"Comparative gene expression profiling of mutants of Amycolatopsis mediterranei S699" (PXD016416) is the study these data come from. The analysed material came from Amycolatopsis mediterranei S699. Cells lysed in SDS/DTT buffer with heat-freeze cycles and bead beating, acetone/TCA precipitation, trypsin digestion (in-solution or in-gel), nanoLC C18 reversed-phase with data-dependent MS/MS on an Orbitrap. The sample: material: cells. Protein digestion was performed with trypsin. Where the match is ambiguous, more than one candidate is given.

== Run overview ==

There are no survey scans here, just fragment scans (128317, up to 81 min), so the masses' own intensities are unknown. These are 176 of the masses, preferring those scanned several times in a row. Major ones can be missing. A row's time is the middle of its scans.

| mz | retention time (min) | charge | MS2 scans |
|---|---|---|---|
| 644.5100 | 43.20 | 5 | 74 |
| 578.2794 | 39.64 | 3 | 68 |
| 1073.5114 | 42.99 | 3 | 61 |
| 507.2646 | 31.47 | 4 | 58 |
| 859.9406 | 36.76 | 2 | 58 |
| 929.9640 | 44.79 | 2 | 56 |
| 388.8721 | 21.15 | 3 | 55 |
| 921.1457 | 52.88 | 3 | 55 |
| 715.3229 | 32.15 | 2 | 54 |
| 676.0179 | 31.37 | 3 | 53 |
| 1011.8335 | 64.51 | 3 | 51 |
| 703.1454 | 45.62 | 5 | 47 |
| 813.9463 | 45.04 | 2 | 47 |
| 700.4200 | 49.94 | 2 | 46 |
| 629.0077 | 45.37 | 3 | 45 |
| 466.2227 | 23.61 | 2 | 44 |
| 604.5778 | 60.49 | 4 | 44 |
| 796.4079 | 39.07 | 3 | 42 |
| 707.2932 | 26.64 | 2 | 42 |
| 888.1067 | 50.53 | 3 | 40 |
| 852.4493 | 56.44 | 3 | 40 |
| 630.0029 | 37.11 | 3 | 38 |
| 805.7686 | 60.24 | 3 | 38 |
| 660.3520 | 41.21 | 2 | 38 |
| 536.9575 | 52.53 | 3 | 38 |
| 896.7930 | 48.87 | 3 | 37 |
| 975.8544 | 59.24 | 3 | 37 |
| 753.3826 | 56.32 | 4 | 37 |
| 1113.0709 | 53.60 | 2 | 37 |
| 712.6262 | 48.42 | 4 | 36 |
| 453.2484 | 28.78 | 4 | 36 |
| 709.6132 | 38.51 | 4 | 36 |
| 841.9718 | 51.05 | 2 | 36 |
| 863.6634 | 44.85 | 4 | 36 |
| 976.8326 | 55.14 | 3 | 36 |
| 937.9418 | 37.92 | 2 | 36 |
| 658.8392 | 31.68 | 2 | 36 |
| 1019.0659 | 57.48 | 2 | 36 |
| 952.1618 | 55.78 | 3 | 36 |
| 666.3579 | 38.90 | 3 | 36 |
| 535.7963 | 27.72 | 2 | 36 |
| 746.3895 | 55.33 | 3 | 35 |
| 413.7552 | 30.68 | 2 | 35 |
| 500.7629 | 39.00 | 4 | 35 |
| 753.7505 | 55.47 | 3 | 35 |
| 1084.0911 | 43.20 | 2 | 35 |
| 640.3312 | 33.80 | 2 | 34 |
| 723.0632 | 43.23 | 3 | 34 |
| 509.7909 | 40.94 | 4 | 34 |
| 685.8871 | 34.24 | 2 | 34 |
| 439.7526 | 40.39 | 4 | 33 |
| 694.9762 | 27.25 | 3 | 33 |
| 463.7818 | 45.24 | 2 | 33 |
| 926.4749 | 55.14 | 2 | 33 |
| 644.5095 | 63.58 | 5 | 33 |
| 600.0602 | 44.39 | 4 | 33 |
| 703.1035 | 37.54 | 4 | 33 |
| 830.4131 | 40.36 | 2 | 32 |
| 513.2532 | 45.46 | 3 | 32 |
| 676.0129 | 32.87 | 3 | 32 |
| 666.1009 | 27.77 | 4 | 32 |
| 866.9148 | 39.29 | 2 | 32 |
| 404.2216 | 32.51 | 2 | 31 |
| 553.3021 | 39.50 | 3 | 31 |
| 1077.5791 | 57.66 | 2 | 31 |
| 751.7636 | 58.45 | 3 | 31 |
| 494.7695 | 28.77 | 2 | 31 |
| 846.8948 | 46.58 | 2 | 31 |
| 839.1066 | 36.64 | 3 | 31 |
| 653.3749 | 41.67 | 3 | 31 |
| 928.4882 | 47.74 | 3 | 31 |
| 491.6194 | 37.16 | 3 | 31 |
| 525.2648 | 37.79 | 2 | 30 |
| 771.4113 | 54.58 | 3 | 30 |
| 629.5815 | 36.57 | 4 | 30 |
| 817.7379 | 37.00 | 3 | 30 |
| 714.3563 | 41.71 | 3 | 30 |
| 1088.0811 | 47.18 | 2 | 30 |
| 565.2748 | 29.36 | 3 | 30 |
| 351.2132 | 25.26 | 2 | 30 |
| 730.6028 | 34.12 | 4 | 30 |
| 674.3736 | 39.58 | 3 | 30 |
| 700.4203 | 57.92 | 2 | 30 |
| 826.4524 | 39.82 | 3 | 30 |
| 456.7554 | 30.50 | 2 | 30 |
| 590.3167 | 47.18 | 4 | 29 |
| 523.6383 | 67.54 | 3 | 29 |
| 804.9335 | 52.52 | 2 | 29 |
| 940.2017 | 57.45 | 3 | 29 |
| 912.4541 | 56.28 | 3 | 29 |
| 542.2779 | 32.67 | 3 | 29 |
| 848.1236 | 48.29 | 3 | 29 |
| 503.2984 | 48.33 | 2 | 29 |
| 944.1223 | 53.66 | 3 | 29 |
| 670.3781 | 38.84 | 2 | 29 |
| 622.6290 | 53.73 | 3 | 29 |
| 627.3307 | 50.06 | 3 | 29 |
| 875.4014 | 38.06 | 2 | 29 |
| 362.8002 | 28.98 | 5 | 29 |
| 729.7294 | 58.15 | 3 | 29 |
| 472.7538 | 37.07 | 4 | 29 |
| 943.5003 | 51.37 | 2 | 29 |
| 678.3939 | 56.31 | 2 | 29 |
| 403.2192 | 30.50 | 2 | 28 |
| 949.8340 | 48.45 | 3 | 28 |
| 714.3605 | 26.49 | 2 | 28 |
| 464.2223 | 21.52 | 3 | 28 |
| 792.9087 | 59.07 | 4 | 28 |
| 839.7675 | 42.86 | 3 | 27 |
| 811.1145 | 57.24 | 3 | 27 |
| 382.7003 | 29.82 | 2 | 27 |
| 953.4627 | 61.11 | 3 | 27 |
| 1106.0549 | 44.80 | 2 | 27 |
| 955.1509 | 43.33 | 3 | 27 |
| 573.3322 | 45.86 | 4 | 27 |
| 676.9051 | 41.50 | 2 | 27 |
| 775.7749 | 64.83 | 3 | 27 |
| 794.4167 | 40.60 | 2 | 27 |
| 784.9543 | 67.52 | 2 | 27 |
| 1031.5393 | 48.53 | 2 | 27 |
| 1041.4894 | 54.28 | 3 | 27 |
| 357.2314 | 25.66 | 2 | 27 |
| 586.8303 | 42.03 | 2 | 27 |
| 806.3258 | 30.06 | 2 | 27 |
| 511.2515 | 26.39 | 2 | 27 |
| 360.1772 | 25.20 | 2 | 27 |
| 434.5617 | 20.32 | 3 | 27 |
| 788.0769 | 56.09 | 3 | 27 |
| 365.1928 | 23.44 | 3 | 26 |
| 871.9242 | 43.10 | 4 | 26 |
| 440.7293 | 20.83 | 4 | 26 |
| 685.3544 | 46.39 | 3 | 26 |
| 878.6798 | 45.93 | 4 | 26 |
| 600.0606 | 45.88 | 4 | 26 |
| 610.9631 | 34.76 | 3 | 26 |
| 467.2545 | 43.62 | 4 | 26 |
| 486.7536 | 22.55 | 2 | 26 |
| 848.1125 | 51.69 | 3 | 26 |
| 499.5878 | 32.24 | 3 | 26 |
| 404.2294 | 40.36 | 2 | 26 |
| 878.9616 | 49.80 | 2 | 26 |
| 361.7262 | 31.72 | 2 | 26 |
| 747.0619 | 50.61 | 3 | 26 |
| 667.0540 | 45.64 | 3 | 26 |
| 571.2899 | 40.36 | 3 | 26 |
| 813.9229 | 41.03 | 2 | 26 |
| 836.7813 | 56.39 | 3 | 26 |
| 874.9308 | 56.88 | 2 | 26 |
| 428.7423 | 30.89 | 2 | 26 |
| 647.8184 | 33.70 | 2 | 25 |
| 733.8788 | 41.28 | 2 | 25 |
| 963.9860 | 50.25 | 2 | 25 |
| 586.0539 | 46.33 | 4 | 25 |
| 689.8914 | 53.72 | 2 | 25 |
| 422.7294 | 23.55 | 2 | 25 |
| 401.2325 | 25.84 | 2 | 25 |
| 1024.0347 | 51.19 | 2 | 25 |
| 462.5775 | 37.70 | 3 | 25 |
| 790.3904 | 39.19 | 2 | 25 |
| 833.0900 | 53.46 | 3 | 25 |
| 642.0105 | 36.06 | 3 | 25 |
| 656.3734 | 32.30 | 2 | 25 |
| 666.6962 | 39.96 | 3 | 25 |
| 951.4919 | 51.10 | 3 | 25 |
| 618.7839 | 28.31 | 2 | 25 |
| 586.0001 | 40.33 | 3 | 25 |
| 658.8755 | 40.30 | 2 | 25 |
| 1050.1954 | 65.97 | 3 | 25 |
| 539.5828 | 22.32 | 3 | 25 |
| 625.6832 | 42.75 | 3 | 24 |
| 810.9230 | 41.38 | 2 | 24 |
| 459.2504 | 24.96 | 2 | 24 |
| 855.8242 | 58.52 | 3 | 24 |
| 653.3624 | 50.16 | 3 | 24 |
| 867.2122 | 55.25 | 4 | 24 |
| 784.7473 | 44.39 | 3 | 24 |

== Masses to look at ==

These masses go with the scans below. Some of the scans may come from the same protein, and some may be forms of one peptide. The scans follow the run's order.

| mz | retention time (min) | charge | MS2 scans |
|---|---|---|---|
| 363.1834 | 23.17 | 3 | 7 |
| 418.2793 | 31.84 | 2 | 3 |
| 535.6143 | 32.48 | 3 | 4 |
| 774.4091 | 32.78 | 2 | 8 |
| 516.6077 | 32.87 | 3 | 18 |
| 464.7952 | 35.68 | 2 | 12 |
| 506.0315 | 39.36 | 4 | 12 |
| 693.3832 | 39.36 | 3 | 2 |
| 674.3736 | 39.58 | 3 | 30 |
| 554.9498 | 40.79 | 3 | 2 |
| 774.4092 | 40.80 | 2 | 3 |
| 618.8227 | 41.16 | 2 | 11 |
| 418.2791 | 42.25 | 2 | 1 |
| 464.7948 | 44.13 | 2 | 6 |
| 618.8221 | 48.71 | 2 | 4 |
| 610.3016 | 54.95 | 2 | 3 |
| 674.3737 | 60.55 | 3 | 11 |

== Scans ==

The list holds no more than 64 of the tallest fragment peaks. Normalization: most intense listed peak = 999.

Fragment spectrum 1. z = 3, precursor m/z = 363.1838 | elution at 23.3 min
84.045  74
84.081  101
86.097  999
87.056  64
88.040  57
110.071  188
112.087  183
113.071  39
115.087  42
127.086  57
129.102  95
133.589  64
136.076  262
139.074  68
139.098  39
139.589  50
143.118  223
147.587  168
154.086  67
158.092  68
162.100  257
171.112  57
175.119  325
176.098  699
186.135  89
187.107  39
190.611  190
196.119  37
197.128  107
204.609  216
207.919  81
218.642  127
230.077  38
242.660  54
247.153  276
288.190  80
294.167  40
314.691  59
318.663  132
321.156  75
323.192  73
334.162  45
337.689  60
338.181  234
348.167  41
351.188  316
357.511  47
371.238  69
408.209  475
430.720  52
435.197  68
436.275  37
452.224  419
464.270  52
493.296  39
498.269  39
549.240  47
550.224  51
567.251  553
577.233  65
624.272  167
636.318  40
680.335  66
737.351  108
Candidate: not identified

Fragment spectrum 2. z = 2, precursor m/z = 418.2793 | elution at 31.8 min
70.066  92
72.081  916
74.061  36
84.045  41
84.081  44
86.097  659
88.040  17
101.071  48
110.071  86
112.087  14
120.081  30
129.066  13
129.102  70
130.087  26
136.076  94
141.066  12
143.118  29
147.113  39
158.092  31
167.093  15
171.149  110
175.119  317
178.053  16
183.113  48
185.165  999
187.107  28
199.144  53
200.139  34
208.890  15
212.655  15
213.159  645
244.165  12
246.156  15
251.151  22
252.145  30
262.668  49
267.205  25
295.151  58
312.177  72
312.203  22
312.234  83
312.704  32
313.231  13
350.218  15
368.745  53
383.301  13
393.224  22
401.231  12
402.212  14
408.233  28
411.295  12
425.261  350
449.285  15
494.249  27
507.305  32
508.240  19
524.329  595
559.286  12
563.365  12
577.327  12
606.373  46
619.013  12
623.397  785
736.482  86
Candidate: VLVVLHR
How sure: 0.99
Next best: none in contention
From: Large ribosomal subunit protein uL4 (rplD, A0A9R0NR99)
Peak annotations:
185.165  a2
72.081  Imm-V
623.397  y5
86.097  Imm-L/I
213.159  b2
524.329  y4
425.261  y3
175.119  y1
171.149  internal VV-CO
110.071  Imm-H
736.482  y6
312.177  y2
295.151  y2-NH3
368.745  y6²⁺
199.144  internal VV
262.668  y4²⁺
606.373  y5-NH3
507.305  y4-NH3
158.092  y1-NH3
408.233  y3-NH3
312.203  y5²⁺
251.151  internal LH
350.218  internal VLH
449.285  internal VVLH
112.087  Imm-R-NH3
383.301  a4
411.295  b4

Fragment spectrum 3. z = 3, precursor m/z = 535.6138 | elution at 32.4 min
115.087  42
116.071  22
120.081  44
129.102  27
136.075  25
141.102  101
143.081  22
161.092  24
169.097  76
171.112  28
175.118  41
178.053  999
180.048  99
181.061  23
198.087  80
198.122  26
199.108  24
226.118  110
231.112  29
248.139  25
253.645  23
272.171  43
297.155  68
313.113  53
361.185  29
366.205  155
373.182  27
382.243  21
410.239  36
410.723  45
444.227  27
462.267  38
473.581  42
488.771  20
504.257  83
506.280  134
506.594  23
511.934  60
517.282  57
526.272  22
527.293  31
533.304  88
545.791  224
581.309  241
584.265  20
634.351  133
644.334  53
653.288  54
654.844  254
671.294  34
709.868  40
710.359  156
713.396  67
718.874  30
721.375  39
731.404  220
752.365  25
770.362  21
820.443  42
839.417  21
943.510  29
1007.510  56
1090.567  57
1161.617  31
Candidate: APQFAGGGVVH[Carbamidomethyl]GPTPR
How sure: 0.70
Next best: none in contention
From: Large ribosomal subunit protein uL4 (rplD, A0A9R0NR99), if the peptide is right
Peak annotations:
654.844  y13²⁺
581.309  y12²⁺
545.791  y11²⁺
710.359  y14-NH3²⁺
141.102  a2
169.097  b2
297.155  b3
511.934  y15³⁺
1090.567  y11
517.282  y10²⁺
410.723  y7²⁺
120.081  Imm-F
272.171  y2
820.443  y7
175.118  y1
709.868  y14-H2O²⁺
721.375  y6
1161.617  y12
527.293  y5
718.874  y14²⁺
361.185  y6²⁺
444.227  b4
488.771  y9²⁺

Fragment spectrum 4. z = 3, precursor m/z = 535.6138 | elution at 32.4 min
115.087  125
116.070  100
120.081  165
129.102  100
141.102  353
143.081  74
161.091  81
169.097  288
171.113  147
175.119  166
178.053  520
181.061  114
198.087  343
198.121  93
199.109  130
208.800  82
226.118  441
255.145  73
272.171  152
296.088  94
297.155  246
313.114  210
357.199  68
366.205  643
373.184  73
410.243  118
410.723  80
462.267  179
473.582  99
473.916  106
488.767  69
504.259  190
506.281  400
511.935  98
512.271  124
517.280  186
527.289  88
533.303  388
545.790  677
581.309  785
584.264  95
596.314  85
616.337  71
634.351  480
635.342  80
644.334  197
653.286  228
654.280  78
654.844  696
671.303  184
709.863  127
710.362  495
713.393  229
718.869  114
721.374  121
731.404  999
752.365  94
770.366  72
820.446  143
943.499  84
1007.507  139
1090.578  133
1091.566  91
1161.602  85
Candidate: APQFAGGGVVH[Carbamidomethyl]GPTPR
How sure: 0.70
Next best: none in contention
From: Large ribosomal subunit protein uL4 (rplD, A0A9R0NR99), if the peptide is right
Peak annotations:
581.309  y12²⁺
654.844  y13²⁺
545.790  y11²⁺
710.362  y14-NH3²⁺
141.102  a2
169.097  b2
297.155  b3
517.280  y10²⁺
175.119  y1
120.081  Imm-F
272.171  y2
820.446  y7
1090.578  y11
709.863  y14-H2O²⁺
512.271  y15³⁺ iso1
721.374  y6
718.869  y14²⁺
511.935  y15³⁺
527.289  y5
1161.602  y12
410.723  y7²⁺
373.184  internal PQF
255.145  y2-NH3
488.767  y9²⁺

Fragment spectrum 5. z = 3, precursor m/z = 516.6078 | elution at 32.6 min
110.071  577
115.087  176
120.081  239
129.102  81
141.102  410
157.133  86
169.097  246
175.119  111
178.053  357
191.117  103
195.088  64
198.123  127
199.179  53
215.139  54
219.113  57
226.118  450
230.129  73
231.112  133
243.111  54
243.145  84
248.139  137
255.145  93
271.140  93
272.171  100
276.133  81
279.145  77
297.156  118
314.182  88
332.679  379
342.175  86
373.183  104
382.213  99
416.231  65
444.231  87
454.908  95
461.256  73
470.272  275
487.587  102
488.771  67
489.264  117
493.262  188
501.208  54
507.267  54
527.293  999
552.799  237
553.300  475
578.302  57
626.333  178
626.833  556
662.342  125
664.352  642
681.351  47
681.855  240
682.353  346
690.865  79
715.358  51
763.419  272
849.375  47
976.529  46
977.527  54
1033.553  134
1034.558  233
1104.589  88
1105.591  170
Candidate: APQFAGGGVVHGPTPR
How sure: 0.99
Next best: none in contention
From: Large ribosomal subunit protein uL4 (rplD, A0A9R0NR99)
Peak annotations:
527.293  y5
664.352  y6
110.071  Imm-H
226.118  internal PQ
141.102  a2
332.679  y6²⁺
682.353  y14-NH3²⁺ iso1
470.272  y4
763.419  y7
169.097  b2
681.855  y14-NH3²⁺
120.081  Imm-F
552.799  y12²⁺
626.333  y13²⁺
248.139  internal QF-CO
1033.553  y11
198.123  internal PQ-CO
297.156  b3
175.119  y1
191.117  internal FA-CO
272.171  y2
382.213  y7²⁺
271.140  internal GGGV
255.145  y2-NH3
1104.589  y12
276.133  internal QF
279.145  b3-H2O
488.771  y10²⁺
195.088  internal HG
219.113  internal FA
243.111  internal AGGG
977.527  y10 iso1
681.351  y14-H2O²⁺
976.529  y10

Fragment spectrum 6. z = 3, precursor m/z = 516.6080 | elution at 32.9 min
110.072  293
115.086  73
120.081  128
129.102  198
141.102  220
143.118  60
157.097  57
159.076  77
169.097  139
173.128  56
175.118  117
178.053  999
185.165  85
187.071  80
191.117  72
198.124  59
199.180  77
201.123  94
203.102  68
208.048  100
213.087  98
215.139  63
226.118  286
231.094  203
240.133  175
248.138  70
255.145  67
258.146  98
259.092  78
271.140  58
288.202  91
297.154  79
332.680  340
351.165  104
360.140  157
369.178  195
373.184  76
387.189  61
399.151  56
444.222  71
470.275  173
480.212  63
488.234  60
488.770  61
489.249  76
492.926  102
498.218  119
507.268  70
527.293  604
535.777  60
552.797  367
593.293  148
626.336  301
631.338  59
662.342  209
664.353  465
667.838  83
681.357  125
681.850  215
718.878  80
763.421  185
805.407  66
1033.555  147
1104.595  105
Same precursor as scan 5 and at about the same time. Shared peaks include scan 5's y6, y6²⁺, y7, y10²⁺, y11, y12, y12²⁺ and y13²⁺.
Candidate: APQFAGGGVVHGPTPR
How sure: 0.99
Next best: none in contention
From: Large ribosomal subunit protein uL4 (rplD, A0A9R0NR99)
Peak annotations:
527.293  y5
664.353  y6
552.797  y12²⁺
332.680  y6²⁺
626.336  y13²⁺
110.072  Imm-H
226.118  internal PQ
141.102  a2
681.850  y14-NH3²⁺
129.102  internal GV-CO
763.421  y7
470.275  y4
1033.555  y11
169.097  b2
120.081  Imm-F
681.357  y14-H2O²⁺
175.118  y1
1104.595  y12
492.926  y15³⁺
297.154  b3
373.184  internal PQF
444.222  b4
255.145  y2-NH3
488.770  y10²⁺
198.124  internal PQ-CO
271.140  internal GGGV
157.097  internal GV

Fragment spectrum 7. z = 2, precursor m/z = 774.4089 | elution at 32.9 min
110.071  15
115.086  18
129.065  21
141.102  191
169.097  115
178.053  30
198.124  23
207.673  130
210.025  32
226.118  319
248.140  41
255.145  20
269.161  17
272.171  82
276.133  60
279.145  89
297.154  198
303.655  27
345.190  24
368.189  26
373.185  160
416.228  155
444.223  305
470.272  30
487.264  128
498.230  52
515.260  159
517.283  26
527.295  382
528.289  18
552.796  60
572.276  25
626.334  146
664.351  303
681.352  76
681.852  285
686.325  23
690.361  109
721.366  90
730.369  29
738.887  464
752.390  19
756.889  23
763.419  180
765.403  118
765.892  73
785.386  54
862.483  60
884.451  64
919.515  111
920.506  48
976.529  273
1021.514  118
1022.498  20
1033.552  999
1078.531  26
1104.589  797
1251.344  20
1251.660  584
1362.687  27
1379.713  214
Same neutral mass as scan 6, in a different charge state and at about the same time. Recurring here: scan 6's y4, y5, y6, y7, y11, y12, y12²⁺ and y13²⁺.
Candidate: APQFAGGGVVHGPTPR
How sure: 0.99
Next best: none in contention
From: Large ribosomal subunit protein uL4 (rplD, A0A9R0NR99)
Peak annotations:
1033.552  y11
1104.589  y12
1251.660  y13
738.887  y15²⁺
527.295  y5
226.118  internal PQ
444.223  b4
664.351  y6
681.852  y14-NH3²⁺
976.529  y10
1379.713  y14
297.154  b3
141.102  a2
763.419  y7
373.185  internal PQF
515.260  b5
416.228  a4
626.334  y13²⁺
487.264  a5
1021.514  b11
765.403  precursor-H2O²⁺
169.097  b2
919.515  y9
690.361  y14²⁺
279.145  b3-H2O
272.171  y2
681.352  y14-H2O²⁺
765.892  precursor-NH3²⁺
884.451  b10
862.483  y8
552.796  y12²⁺
276.133  internal QF
785.386  b9
498.230  b5-NH3
248.140  internal QF-CO
470.272  y4
730.369  y15-NH3²⁺
1362.687  y14-NH3
517.283  y11²⁺
1078.531  b12
572.276  b6
686.325  b8
198.124  internal PQ-CO
129.065  internal AG
255.145  y2-NH3
269.161  a3
110.071  Imm-H

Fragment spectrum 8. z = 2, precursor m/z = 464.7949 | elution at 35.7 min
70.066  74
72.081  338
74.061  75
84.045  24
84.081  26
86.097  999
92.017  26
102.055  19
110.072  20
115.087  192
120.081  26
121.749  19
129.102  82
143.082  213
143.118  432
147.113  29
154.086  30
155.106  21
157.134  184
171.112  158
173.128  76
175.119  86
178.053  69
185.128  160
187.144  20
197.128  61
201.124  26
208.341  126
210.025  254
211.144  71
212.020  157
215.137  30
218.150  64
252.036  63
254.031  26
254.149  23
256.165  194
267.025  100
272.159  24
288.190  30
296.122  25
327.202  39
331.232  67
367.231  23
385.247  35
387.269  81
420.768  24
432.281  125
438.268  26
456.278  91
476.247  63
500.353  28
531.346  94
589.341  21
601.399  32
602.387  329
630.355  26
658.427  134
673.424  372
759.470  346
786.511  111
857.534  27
Candidate: AALAAVTLAK
How sure: 0.99
Next best: none in contention
From: Large ribosomal subunit protein uL4 (rplD, A0A9R0NR99)
Peak annotations:
86.097  Imm-L/I
673.424  y7
72.081  Imm-V
602.387  y6
143.082  b2
256.165  b3
115.087  a2
157.134  internal AL-CO
185.128  internal AL
432.281  y4
786.511  y8
531.346  y5
456.278  precursor-NH3²⁺
129.102  y1-H2O
74.061  Imm-T
331.232  y3
218.150  y2
197.128  internal TL-H2O
327.202  b4
385.247  y8-NH3²⁺
215.137  internal TL
147.113  y1
857.534  y9
201.124  y2-NH3
84.081  Imm-K-NH3
420.768  y9-NH3²⁺
187.144  internal TL-CO
Another precursor seems to contribute: AVTGTLLVR, charge 2, m/z 465.29; its peaks: b2 171.112, y1 175.119, b3 272.159, y3 387.269, y4 500.353, y5 601.399, y6 658.427, y7 759.470

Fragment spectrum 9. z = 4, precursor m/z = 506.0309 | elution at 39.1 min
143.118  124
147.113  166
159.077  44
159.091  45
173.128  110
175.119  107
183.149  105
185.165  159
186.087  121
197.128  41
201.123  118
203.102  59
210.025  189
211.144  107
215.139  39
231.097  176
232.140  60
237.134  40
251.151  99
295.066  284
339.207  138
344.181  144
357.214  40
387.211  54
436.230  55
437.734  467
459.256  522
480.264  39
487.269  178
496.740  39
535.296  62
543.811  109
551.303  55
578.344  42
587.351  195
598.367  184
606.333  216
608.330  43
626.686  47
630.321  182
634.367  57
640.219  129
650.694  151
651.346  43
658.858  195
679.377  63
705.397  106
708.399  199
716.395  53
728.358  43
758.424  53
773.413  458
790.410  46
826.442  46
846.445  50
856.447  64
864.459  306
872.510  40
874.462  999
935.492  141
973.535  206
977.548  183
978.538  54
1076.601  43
Candidate: AGQLHVVTELVTGEKPNTK
How sure: 0.99
Next best: none in contention
From: Large ribosomal subunit protein uL4 (rplD, A0A9R0NR99)
Peak annotations:
874.462  y8
459.256  y4
437.734  y8²⁺
773.413  y7
606.333  b6
973.535  y9
708.399  y13²⁺
587.351  y5
658.858  y12²⁺
487.269  y9²⁺
231.097  internal TE
147.113  y1
650.694  y18³⁺
344.181  internal TEL
935.492  b9
186.087  internal GQ
201.123  internal VT
173.128  internal VT-CO
543.811  y10²⁺
705.397  b7
251.151  internal LH
856.447  y8-H2O
535.296  y10-NH3²⁺
203.102  internal TE-CO
551.303  y15³⁺
436.230  internal GQLH
387.211  y7²⁺
716.395  y6
159.077  internal TG
608.330  y11²⁺
578.344  a6
237.134  internal HV

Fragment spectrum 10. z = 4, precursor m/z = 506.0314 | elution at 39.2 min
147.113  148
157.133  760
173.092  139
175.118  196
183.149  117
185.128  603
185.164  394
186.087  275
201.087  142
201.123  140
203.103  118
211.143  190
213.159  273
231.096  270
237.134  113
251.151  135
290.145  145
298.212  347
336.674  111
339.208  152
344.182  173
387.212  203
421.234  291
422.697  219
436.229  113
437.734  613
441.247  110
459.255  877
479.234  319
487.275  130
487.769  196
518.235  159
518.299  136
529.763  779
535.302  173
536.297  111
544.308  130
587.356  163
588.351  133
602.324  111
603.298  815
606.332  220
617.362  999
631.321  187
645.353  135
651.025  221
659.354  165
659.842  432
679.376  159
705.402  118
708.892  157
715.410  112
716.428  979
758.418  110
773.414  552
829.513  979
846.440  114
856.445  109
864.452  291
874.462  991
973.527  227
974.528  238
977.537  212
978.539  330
Same precursor as scan 9 and at about the same time. Shared peaks include scan 9's y1, y4, y5, y7, y7²⁺, y8, y8²⁺ and y9.
Candidate: AGQLHVVTELVTGEKPNTK
How sure: 0.90
Next best: none in contention
From: Large ribosomal subunit protein uL4 (rplD, A0A9R0NR99)
Peak annotations:
874.462  y8
459.255  y4
437.734  y8²⁺
773.414  y7
974.528  y9 iso1
973.527  y9
606.332  b6
387.212  y7²⁺
344.182  internal TEL
535.302  y10-NH3²⁺
587.356  y5
147.113  y1
173.092  y3-NH3²⁺
705.402  b7
436.229  internal GQLH
441.247  y4-H2O
856.445  y8-H2O

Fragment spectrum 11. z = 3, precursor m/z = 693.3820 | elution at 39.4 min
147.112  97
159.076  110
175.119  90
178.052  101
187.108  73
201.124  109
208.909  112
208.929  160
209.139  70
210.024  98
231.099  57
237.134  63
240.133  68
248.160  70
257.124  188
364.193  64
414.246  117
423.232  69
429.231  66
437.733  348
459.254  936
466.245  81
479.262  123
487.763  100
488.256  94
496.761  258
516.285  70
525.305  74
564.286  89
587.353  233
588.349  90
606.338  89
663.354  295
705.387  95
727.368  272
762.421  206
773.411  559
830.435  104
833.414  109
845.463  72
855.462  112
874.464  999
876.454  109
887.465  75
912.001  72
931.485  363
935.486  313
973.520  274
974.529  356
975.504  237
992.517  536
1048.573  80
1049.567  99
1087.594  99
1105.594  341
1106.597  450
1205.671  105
Relative to scan 10, the neutral mass is about 57.03 Da heavier. The peaks in common include scan 10's y1, y4, y5, y7, y8, y8²⁺ and y9. Moved by the same mass: that scan's b6 to 663.354, b7 to 762.421.
Candidate: AGQLH[Carbamidomethyl]VVTELVTGEKPNTK
How sure: 0.70
Next best: none in contention
From: Large ribosomal subunit protein uL4 (rplD, A0A9R0NR99), if the peptide is right
Peak annotations:
874.464  y8
459.254  y4
773.411  y7
992.517  b9
1106.597  b10 iso1
437.733  y8²⁺
1105.594  b10
663.354  b6
973.520  y9
496.761  b9²⁺
587.353  y5
762.421  b7
257.124  b3
159.076  internal TG
201.124  internal VT
1087.594  b10-H2O
147.112  y1
564.286  b5
845.463  b8-H2O
248.160  y2
423.232  b8-H2O²⁺
429.231  internal VVTE

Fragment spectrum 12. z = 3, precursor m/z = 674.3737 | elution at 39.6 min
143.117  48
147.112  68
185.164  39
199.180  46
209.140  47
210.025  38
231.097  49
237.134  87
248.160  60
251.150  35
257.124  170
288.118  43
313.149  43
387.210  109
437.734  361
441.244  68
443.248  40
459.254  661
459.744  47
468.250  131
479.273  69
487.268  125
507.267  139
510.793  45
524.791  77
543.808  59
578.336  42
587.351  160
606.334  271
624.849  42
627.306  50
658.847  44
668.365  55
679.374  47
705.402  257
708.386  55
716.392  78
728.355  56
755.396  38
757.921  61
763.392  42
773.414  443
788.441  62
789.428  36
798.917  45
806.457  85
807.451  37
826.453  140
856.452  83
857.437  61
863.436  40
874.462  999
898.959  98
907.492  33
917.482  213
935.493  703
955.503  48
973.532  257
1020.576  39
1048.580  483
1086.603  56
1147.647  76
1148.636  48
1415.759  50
Same neutral mass as scan 10, in a different charge state and at about the same time. Shared peaks include scan 10's y1, y4, y5, y7, y7²⁺, y8, y8²⁺ and y9.
Candidate: AGQLHVVTELVTGEKPNTK
How sure: 0.99
Next best: none in contention
From: Large ribosomal subunit protein uL4 (rplD, A0A9R0NR99)
Peak annotations:
874.462  y8
935.493  b9
459.254  y4
1048.580  b10
773.414  y7
437.734  y8²⁺
606.334  b6
705.402  b7
973.532  y9
917.482  b9-H2O
257.124  b3
587.351  y5
826.453  y15²⁺
507.267  b5
468.250  b9²⁺
487.268  y9²⁺
387.210  y7²⁺
237.134  internal HV
806.457  b8
856.452  y8-H2O
716.392  y6
524.791  b10²⁺
1147.647  b11
479.273  a5
147.112  y1
441.244  y4-H2O
788.441  b8-H2O
857.437  y8-NH3
757.921  y14²⁺
248.160  y2
543.808  y10²⁺
1086.603  y10
668.365  precursor-H2O³⁺
708.386  y13²⁺
1415.759  y13
231.097  internal TE
209.140  internal HV-CO
658.847  y12²⁺
288.118  internal TGE
313.149  internal PNT
624.849  b12²⁺
578.336  a6
443.248  internal VTEL
1020.576  a10
755.396  y7-H2O
789.428  b8-NH3
251.150  internal LH
907.492  a9

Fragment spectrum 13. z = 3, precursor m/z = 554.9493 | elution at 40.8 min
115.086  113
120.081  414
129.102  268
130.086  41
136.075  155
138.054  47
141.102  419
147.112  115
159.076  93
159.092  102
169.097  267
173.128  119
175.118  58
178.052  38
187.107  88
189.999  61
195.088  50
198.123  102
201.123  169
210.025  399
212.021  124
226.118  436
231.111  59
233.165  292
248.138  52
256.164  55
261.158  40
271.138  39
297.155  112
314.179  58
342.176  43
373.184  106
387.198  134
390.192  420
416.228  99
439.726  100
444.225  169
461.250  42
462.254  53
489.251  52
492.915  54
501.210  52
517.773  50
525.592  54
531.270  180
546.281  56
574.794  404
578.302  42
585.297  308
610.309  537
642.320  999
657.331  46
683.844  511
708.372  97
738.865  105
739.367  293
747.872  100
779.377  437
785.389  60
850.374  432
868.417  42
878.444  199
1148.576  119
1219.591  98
Against scan 7, the neutral mass is about 115.02 Da heavier. The peaks in common include scan 7's b2, b3, b4 and b9. Shifted by that mass: that scan's y2 to 387.198 (y3 here), y4 to 585.297 (y5 here), y5 to 642.320 (y6 here), y6 to 779.377 (y7 here), y7 to 878.444 (y8 here).
Candidate: APQFAGGGVVHGPTPRD
How sure: 0.99
Next best: none in contention
From: Large ribosomal subunit protein uL4 (rplD, A0A9R0NR99)
Peak annotations:
642.320  y6
610.309  y13²⁺
683.844  y14²⁺
779.377  y7
226.118  internal PQ
390.192  y7²⁺
141.102  a2
120.081  Imm-F
574.794  y12²⁺
585.297  y5
739.367  y15-NH3²⁺
169.097  b2
878.444  y8
531.270  y16³⁺
444.225  b4
387.198  y3
1148.576  y12
297.155  b3
373.184  internal PQF
738.865  y15-H2O²⁺
198.123  internal PQ-CO
439.726  y8²⁺
747.872  y15²⁺
416.228  a4
785.389  b9
546.281  y11²⁺
256.164  internal GVV
195.088  internal HG
517.773  y10²⁺
271.138  internal GGGV

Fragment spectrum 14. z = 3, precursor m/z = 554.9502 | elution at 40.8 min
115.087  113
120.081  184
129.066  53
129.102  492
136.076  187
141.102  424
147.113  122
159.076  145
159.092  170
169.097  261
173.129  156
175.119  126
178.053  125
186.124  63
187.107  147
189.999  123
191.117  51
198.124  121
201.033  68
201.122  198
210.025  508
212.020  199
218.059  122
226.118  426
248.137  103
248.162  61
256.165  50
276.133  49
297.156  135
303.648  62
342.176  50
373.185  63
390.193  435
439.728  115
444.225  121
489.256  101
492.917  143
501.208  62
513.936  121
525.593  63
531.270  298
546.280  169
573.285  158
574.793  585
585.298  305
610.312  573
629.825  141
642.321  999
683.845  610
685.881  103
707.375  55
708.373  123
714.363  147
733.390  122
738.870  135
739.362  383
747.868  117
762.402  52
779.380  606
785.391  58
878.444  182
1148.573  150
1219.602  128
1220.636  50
The same precursor as scan 13 and at about the same time. Shared peaks include that scan's y8²⁺, y11²⁺, y12, y12²⁺, y13²⁺, y14²⁺, y15²⁺ and y16³⁺.
Candidate: APQFAGGGVVHGPTPRD
How sure: 0.99
Next best: none in contention
From: Large ribosomal subunit protein uL4 (rplD, A0A9R0NR99)
Peak annotations:
642.321  y6
683.845  y14²⁺
779.380  y7
574.793  y12²⁺
610.312  y13²⁺
390.193  y7²⁺
226.118  internal PQ
141.102  a2
739.362  y15-NH3²⁺
585.298  y5
531.270  y16³⁺
169.097  b2
120.081  Imm-F
878.444  y8
546.280  y11²⁺
1148.573  y12
629.825  b14-H2O²⁺
297.156  b3
738.870  y15-H2O²⁺
1219.602  y13
198.124  internal PQ-CO
444.225  b4
747.868  y15²⁺
439.728  y8²⁺
248.137  internal QF-CO
489.256  y9²⁺
373.185  internal PQF
785.391  b9
129.066  internal AG
256.165  internal GVV
276.133  internal QF

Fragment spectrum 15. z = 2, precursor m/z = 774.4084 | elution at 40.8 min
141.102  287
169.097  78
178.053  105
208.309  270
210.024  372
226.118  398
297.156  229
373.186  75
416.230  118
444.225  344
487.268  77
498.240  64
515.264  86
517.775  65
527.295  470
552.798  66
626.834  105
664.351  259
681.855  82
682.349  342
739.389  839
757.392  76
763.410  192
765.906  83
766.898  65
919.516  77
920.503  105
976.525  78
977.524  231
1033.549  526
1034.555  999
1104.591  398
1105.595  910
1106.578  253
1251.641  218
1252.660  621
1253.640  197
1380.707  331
The same neutral mass as scan 6, at another charge, but 8 min later. Recurring here: scan 6's b3, b4, y5, y6, y7, y11, y12 and y12²⁺.
Candidate: APQFAGGGVVHGPTPR
How sure: 0.99
Next best: none in contention
From: Large ribosomal subunit protein uL4 (rplD, A0A9R0NR99)
Peak annotations:
1033.549  y11
527.295  y5
1104.591  y12
444.225  b4
141.102  a2
664.351  y6
297.156  b3
1251.641  y13
763.410  y7
416.230  a4
515.264  b5
765.906  precursor-NH3²⁺
681.855  y14-NH3²⁺
976.525  y10
169.097  b2
487.268  a5
919.516  y9
373.186  internal PQF
552.798  y12²⁺
498.240  b5-NH3

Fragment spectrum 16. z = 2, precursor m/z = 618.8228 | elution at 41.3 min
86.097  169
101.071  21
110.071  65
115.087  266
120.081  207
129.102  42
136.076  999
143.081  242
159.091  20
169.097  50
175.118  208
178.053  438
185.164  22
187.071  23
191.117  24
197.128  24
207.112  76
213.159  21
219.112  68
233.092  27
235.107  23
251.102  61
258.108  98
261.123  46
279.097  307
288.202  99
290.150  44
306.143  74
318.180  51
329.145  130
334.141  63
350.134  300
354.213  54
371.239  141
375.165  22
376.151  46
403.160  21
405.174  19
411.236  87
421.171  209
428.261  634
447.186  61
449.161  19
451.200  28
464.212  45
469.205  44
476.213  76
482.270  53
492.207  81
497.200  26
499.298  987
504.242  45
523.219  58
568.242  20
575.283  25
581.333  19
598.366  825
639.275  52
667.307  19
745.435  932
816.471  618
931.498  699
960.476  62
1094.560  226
Candidate: AAYDAFVAGPVR
How sure: 0.99
Next best: none in contention
From: Large ribosomal subunit protein uL4 (rplD, A0A9R0NR99)
Peak annotations:
136.076  Imm-Y
499.298  y5
745.435  y7
598.366  y6
931.498  y9
428.261  y4
816.471  y8
279.097  internal YD
350.134  internal AYD
115.087  a2
143.081  b2
1094.560  y10
421.171  b4
175.118  y1
120.081  Imm-F
371.239  y3
411.236  y4-NH3
492.207  b5
207.112  internal AY-CO
306.143  b3
219.112  internal AF
334.141  internal DAF
251.102  internal YD-CO
354.213  y3-NH3
482.270  y5-NH3
639.275  b6
318.180  internal AFV
464.212  a5
497.200  internal YDAF
197.128  internal PV
191.117  internal AF-CO
235.107  internal AY
187.071  internal DA
403.160  b4-H2O
581.333  y6-NH3

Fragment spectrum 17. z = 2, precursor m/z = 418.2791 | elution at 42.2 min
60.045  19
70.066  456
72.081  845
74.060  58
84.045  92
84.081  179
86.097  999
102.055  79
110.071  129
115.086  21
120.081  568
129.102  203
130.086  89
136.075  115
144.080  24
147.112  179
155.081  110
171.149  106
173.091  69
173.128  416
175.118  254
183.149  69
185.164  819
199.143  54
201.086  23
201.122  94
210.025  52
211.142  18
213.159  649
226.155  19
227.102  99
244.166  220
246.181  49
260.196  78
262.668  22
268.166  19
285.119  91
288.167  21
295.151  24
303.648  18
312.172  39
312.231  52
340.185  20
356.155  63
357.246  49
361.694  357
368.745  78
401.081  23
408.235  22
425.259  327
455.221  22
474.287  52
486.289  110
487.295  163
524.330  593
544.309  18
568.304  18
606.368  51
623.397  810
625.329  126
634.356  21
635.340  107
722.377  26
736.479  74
Same precursor as scan 2, but 10 min later. Recurring here: that scan's b2, y1, y3, y4, y4²⁺, y5, y6 and y6²⁺.
Candidate: VLVVLHR
How sure: 0.99
Next best: none in contention
From: Large ribosomal subunit protein uL4 (rplD, A0A9R0NR99)
Peak annotations:
86.097  Imm-L/I
72.081  Imm-V
185.164  a2
623.397  y5
213.159  b2
524.330  y4
425.259  y3
175.118  y1
110.071  Imm-H
171.149  internal VV-CO
368.745  y6²⁺
736.479  y6
199.143  internal VV
312.231  b3
606.368  y5-NH3
295.151  y2-NH3
262.668  y4²⁺
408.235  y3-NH3

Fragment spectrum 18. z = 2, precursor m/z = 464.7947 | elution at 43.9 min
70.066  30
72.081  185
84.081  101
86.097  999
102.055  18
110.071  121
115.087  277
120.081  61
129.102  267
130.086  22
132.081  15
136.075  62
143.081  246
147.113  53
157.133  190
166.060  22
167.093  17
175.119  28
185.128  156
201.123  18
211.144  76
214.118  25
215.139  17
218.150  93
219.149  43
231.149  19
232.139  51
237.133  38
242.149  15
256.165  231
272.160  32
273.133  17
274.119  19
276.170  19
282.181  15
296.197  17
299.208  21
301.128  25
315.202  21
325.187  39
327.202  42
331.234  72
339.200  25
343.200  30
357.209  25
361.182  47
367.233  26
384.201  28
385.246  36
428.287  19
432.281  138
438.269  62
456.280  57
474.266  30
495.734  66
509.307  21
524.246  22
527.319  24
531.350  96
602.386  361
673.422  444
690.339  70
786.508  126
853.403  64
The same precursor as scan 8, but 8 min later. Shared peaks include that scan's y1, y2, y3, y4, y5, y6, y7 and y8.
Candidate: AALAAVTLAK
How sure: 0.99
Next best: none in contention
From: Large ribosomal subunit protein uL4 (rplD, A0A9R0NR99)
Peak annotations:
86.097  Imm-L/I
673.422  y7
602.386  y6
115.087  a2
129.102  y1-H2O
143.081  b2
256.165  b3
157.133  internal AL-CO
72.081  Imm-V
185.128  internal AL
432.281  y4
786.508  y8
84.081  Imm-K-NH3
531.350  y5
218.150  y2
331.234  y3
456.280  precursor-NH3²⁺
147.113  y1
327.202  b4
385.246  y8-NH3²⁺
272.160  internal AVT
343.200  internal AAVT
130.086  y1-NH3
299.208  a4
201.123  y2-NH3
215.139  internal TL
242.149  internal AAV

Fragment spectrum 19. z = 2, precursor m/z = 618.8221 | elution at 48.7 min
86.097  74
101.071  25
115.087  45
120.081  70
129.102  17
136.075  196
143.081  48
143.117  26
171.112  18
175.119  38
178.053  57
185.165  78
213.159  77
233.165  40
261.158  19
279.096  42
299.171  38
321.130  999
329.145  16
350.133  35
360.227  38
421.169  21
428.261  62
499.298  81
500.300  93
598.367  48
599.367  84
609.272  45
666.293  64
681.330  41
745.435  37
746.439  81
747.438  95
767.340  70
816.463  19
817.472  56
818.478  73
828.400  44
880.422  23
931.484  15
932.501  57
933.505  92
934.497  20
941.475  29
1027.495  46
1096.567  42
Same precursor as scan 16, but 7 min later. Shared peaks include scan 16's b2, b4, y1, y4, y5, y6, y7 and y8.
Candidate: AAYDAFVAGPVR
How sure: 0.99
Next best: none in contention
From: Large ribosomal subunit protein uL4 (rplD, A0A9R0NR99)
Peak annotations:
136.075  Imm-Y
499.298  y5
120.081  Imm-F
428.261  y4
598.367  y6
143.081  b2
115.087  a2
175.119  y1
745.435  y7
350.133  internal AYD
421.169  b4
816.463  y8

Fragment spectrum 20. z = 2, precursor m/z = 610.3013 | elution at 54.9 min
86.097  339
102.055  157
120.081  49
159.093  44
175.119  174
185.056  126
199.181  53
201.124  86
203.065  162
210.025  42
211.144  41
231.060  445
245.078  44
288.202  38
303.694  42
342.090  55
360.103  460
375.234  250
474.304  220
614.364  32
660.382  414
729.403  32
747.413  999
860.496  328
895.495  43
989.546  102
Candidate: DDELSWVSLR
How sure: 0.99
Next best: none in contention
From: Large ribosomal subunit protein uL4 (rplD, A0A9R0NR99)
Peak annotations:
747.413  y6
360.103  b3
231.060  b2
660.382  y5
86.097  Imm-L/I
860.496  y7
375.234  y3
474.304  y4
175.119  y1
203.065  a2
102.055  Imm-E
989.546  y8
201.124  internal LS
342.090  b3-H2O
245.078  internal DE
159.093  Imm-W
288.202  y2
729.403  y6-H2O

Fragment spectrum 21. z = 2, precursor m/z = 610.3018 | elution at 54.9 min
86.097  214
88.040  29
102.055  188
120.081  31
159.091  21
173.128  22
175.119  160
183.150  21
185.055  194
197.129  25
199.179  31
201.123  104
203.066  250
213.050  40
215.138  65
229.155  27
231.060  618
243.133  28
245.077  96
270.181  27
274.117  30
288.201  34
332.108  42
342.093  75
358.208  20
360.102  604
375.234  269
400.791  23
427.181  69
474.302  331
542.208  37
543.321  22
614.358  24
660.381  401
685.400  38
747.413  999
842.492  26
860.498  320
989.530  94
Same precursor as scan 20 and at about the same time. Shared peaks include that scan's y1, y2, y3, y4, y5, y6, y7 and y8.
Candidate: DDELSWVSLR
How sure: 0.99
Next best: none in contention
From: Large ribosomal subunit protein uL4 (rplD, A0A9R0NR99)
Peak annotations:
747.413  y6
231.060  b2
360.102  b3
660.381  y5
474.302  y4
860.498  y7
375.234  y3
203.066  a2
86.097  Imm-L/I
102.055  Imm-E
175.119  y1
201.123  internal LS
245.077  internal DE
989.530  y8
342.093  b3-H2O
215.138  internal EL-CO
332.108  a3
213.050  b2-H2O
542.208  b5-H2O
288.201  y2
274.117  internal SW
88.040  a1
243.133  internal EL
842.492  y7-H2O
173.128  internal LS-CO
159.091  Imm-W
358.208  y3-NH3

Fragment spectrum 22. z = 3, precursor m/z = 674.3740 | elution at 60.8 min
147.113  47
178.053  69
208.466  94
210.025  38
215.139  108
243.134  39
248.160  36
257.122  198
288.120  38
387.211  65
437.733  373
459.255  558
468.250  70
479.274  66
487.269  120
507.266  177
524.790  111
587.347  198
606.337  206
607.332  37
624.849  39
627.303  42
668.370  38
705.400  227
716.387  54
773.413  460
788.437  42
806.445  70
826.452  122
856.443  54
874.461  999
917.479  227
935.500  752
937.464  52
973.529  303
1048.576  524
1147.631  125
Same precursor as scan 12, but 21 min later. Recurring here: scan 12's y6, y7, y7²⁺, y8, y8²⁺, y9, y9²⁺ and y15²⁺.
Candidate: AGQLHVVTELVTGEKPNTK
How sure: 0.99
Next best: none in contention
From: Large ribosomal subunit protein uL4 (rplD, A0A9R0NR99)
Peak annotations:
874.461  y8
935.500  b9
459.255  y4
1048.576  b10
773.413  y7
437.733  y8²⁺
973.529  y9
705.400  b7
917.479  b9-H2O
606.337  b6
257.122  b3
587.347  y5
507.266  b5
826.452  y15²⁺
487.269  y9²⁺
524.790  b10²⁺
215.139  internal EL-CO
468.250  b9²⁺
806.445  b8
479.274  a5
387.211  y7²⁺
716.387  y6
856.443  y8-H2O
147.113  y1
788.437  b8-H2O
243.134  internal EL
624.849  b12²⁺
288.120  internal TGE
668.370  precursor-H2O³⁺
248.160  y2

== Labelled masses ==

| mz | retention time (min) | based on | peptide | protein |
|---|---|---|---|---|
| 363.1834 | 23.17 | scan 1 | unknown | - |
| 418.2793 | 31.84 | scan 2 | VLVVLHR | rplD |
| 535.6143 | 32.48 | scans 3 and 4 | APQFAGGGVVH[Carbamidomethyl]GPTPR (uncertain) | rplD, if the peptide is right |
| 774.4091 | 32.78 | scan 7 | APQFAGGGVVHGPTPR | rplD |
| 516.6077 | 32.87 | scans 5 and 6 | APQFAGGGVVHGPTPR | rplD |
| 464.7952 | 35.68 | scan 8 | AALAAVTLAK | rplD |
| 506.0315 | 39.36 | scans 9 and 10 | AGQLHVVTELVTGEKPNTK | rplD |
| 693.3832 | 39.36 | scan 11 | AGQLH[Carbamidomethyl]VVTELVTGEKPNTK (uncertain) | rplD, if the peptide is right |
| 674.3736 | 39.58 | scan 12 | AGQLHVVTELVTGEKPNTK | rplD |
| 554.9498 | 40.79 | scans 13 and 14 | APQFAGGGVVHGPTPRD | rplD |
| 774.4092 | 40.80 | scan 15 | APQFAGGGVVHGPTPR | rplD |
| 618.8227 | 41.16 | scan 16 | AAYDAFVAGPVR | rplD |
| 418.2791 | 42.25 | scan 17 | VLVVLHR | rplD |
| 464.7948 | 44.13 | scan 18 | AALAAVTLAK | rplD |
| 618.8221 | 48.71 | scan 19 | AAYDAFVAGPVR | rplD |
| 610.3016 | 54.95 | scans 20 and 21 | DDELSWVSLR | rplD |
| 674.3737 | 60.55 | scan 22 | AGQLHVVTELVTGEKPNTK | rplD |

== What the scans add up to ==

- Scans 2, 5, 6, 7, 8, 9, 10, 12, 13, 14, 15, 16, 17, 18, 19, 20, 21 and 22: 7 peptides of Large ribosomal subunit protein uL4 (rplD, A0A9R0NR99). These scans cover residues 80-96, 120-138, 142-151, 153-169 and 198-209 of its 229 residues. Scans 3, 4 and 11 may belong here too.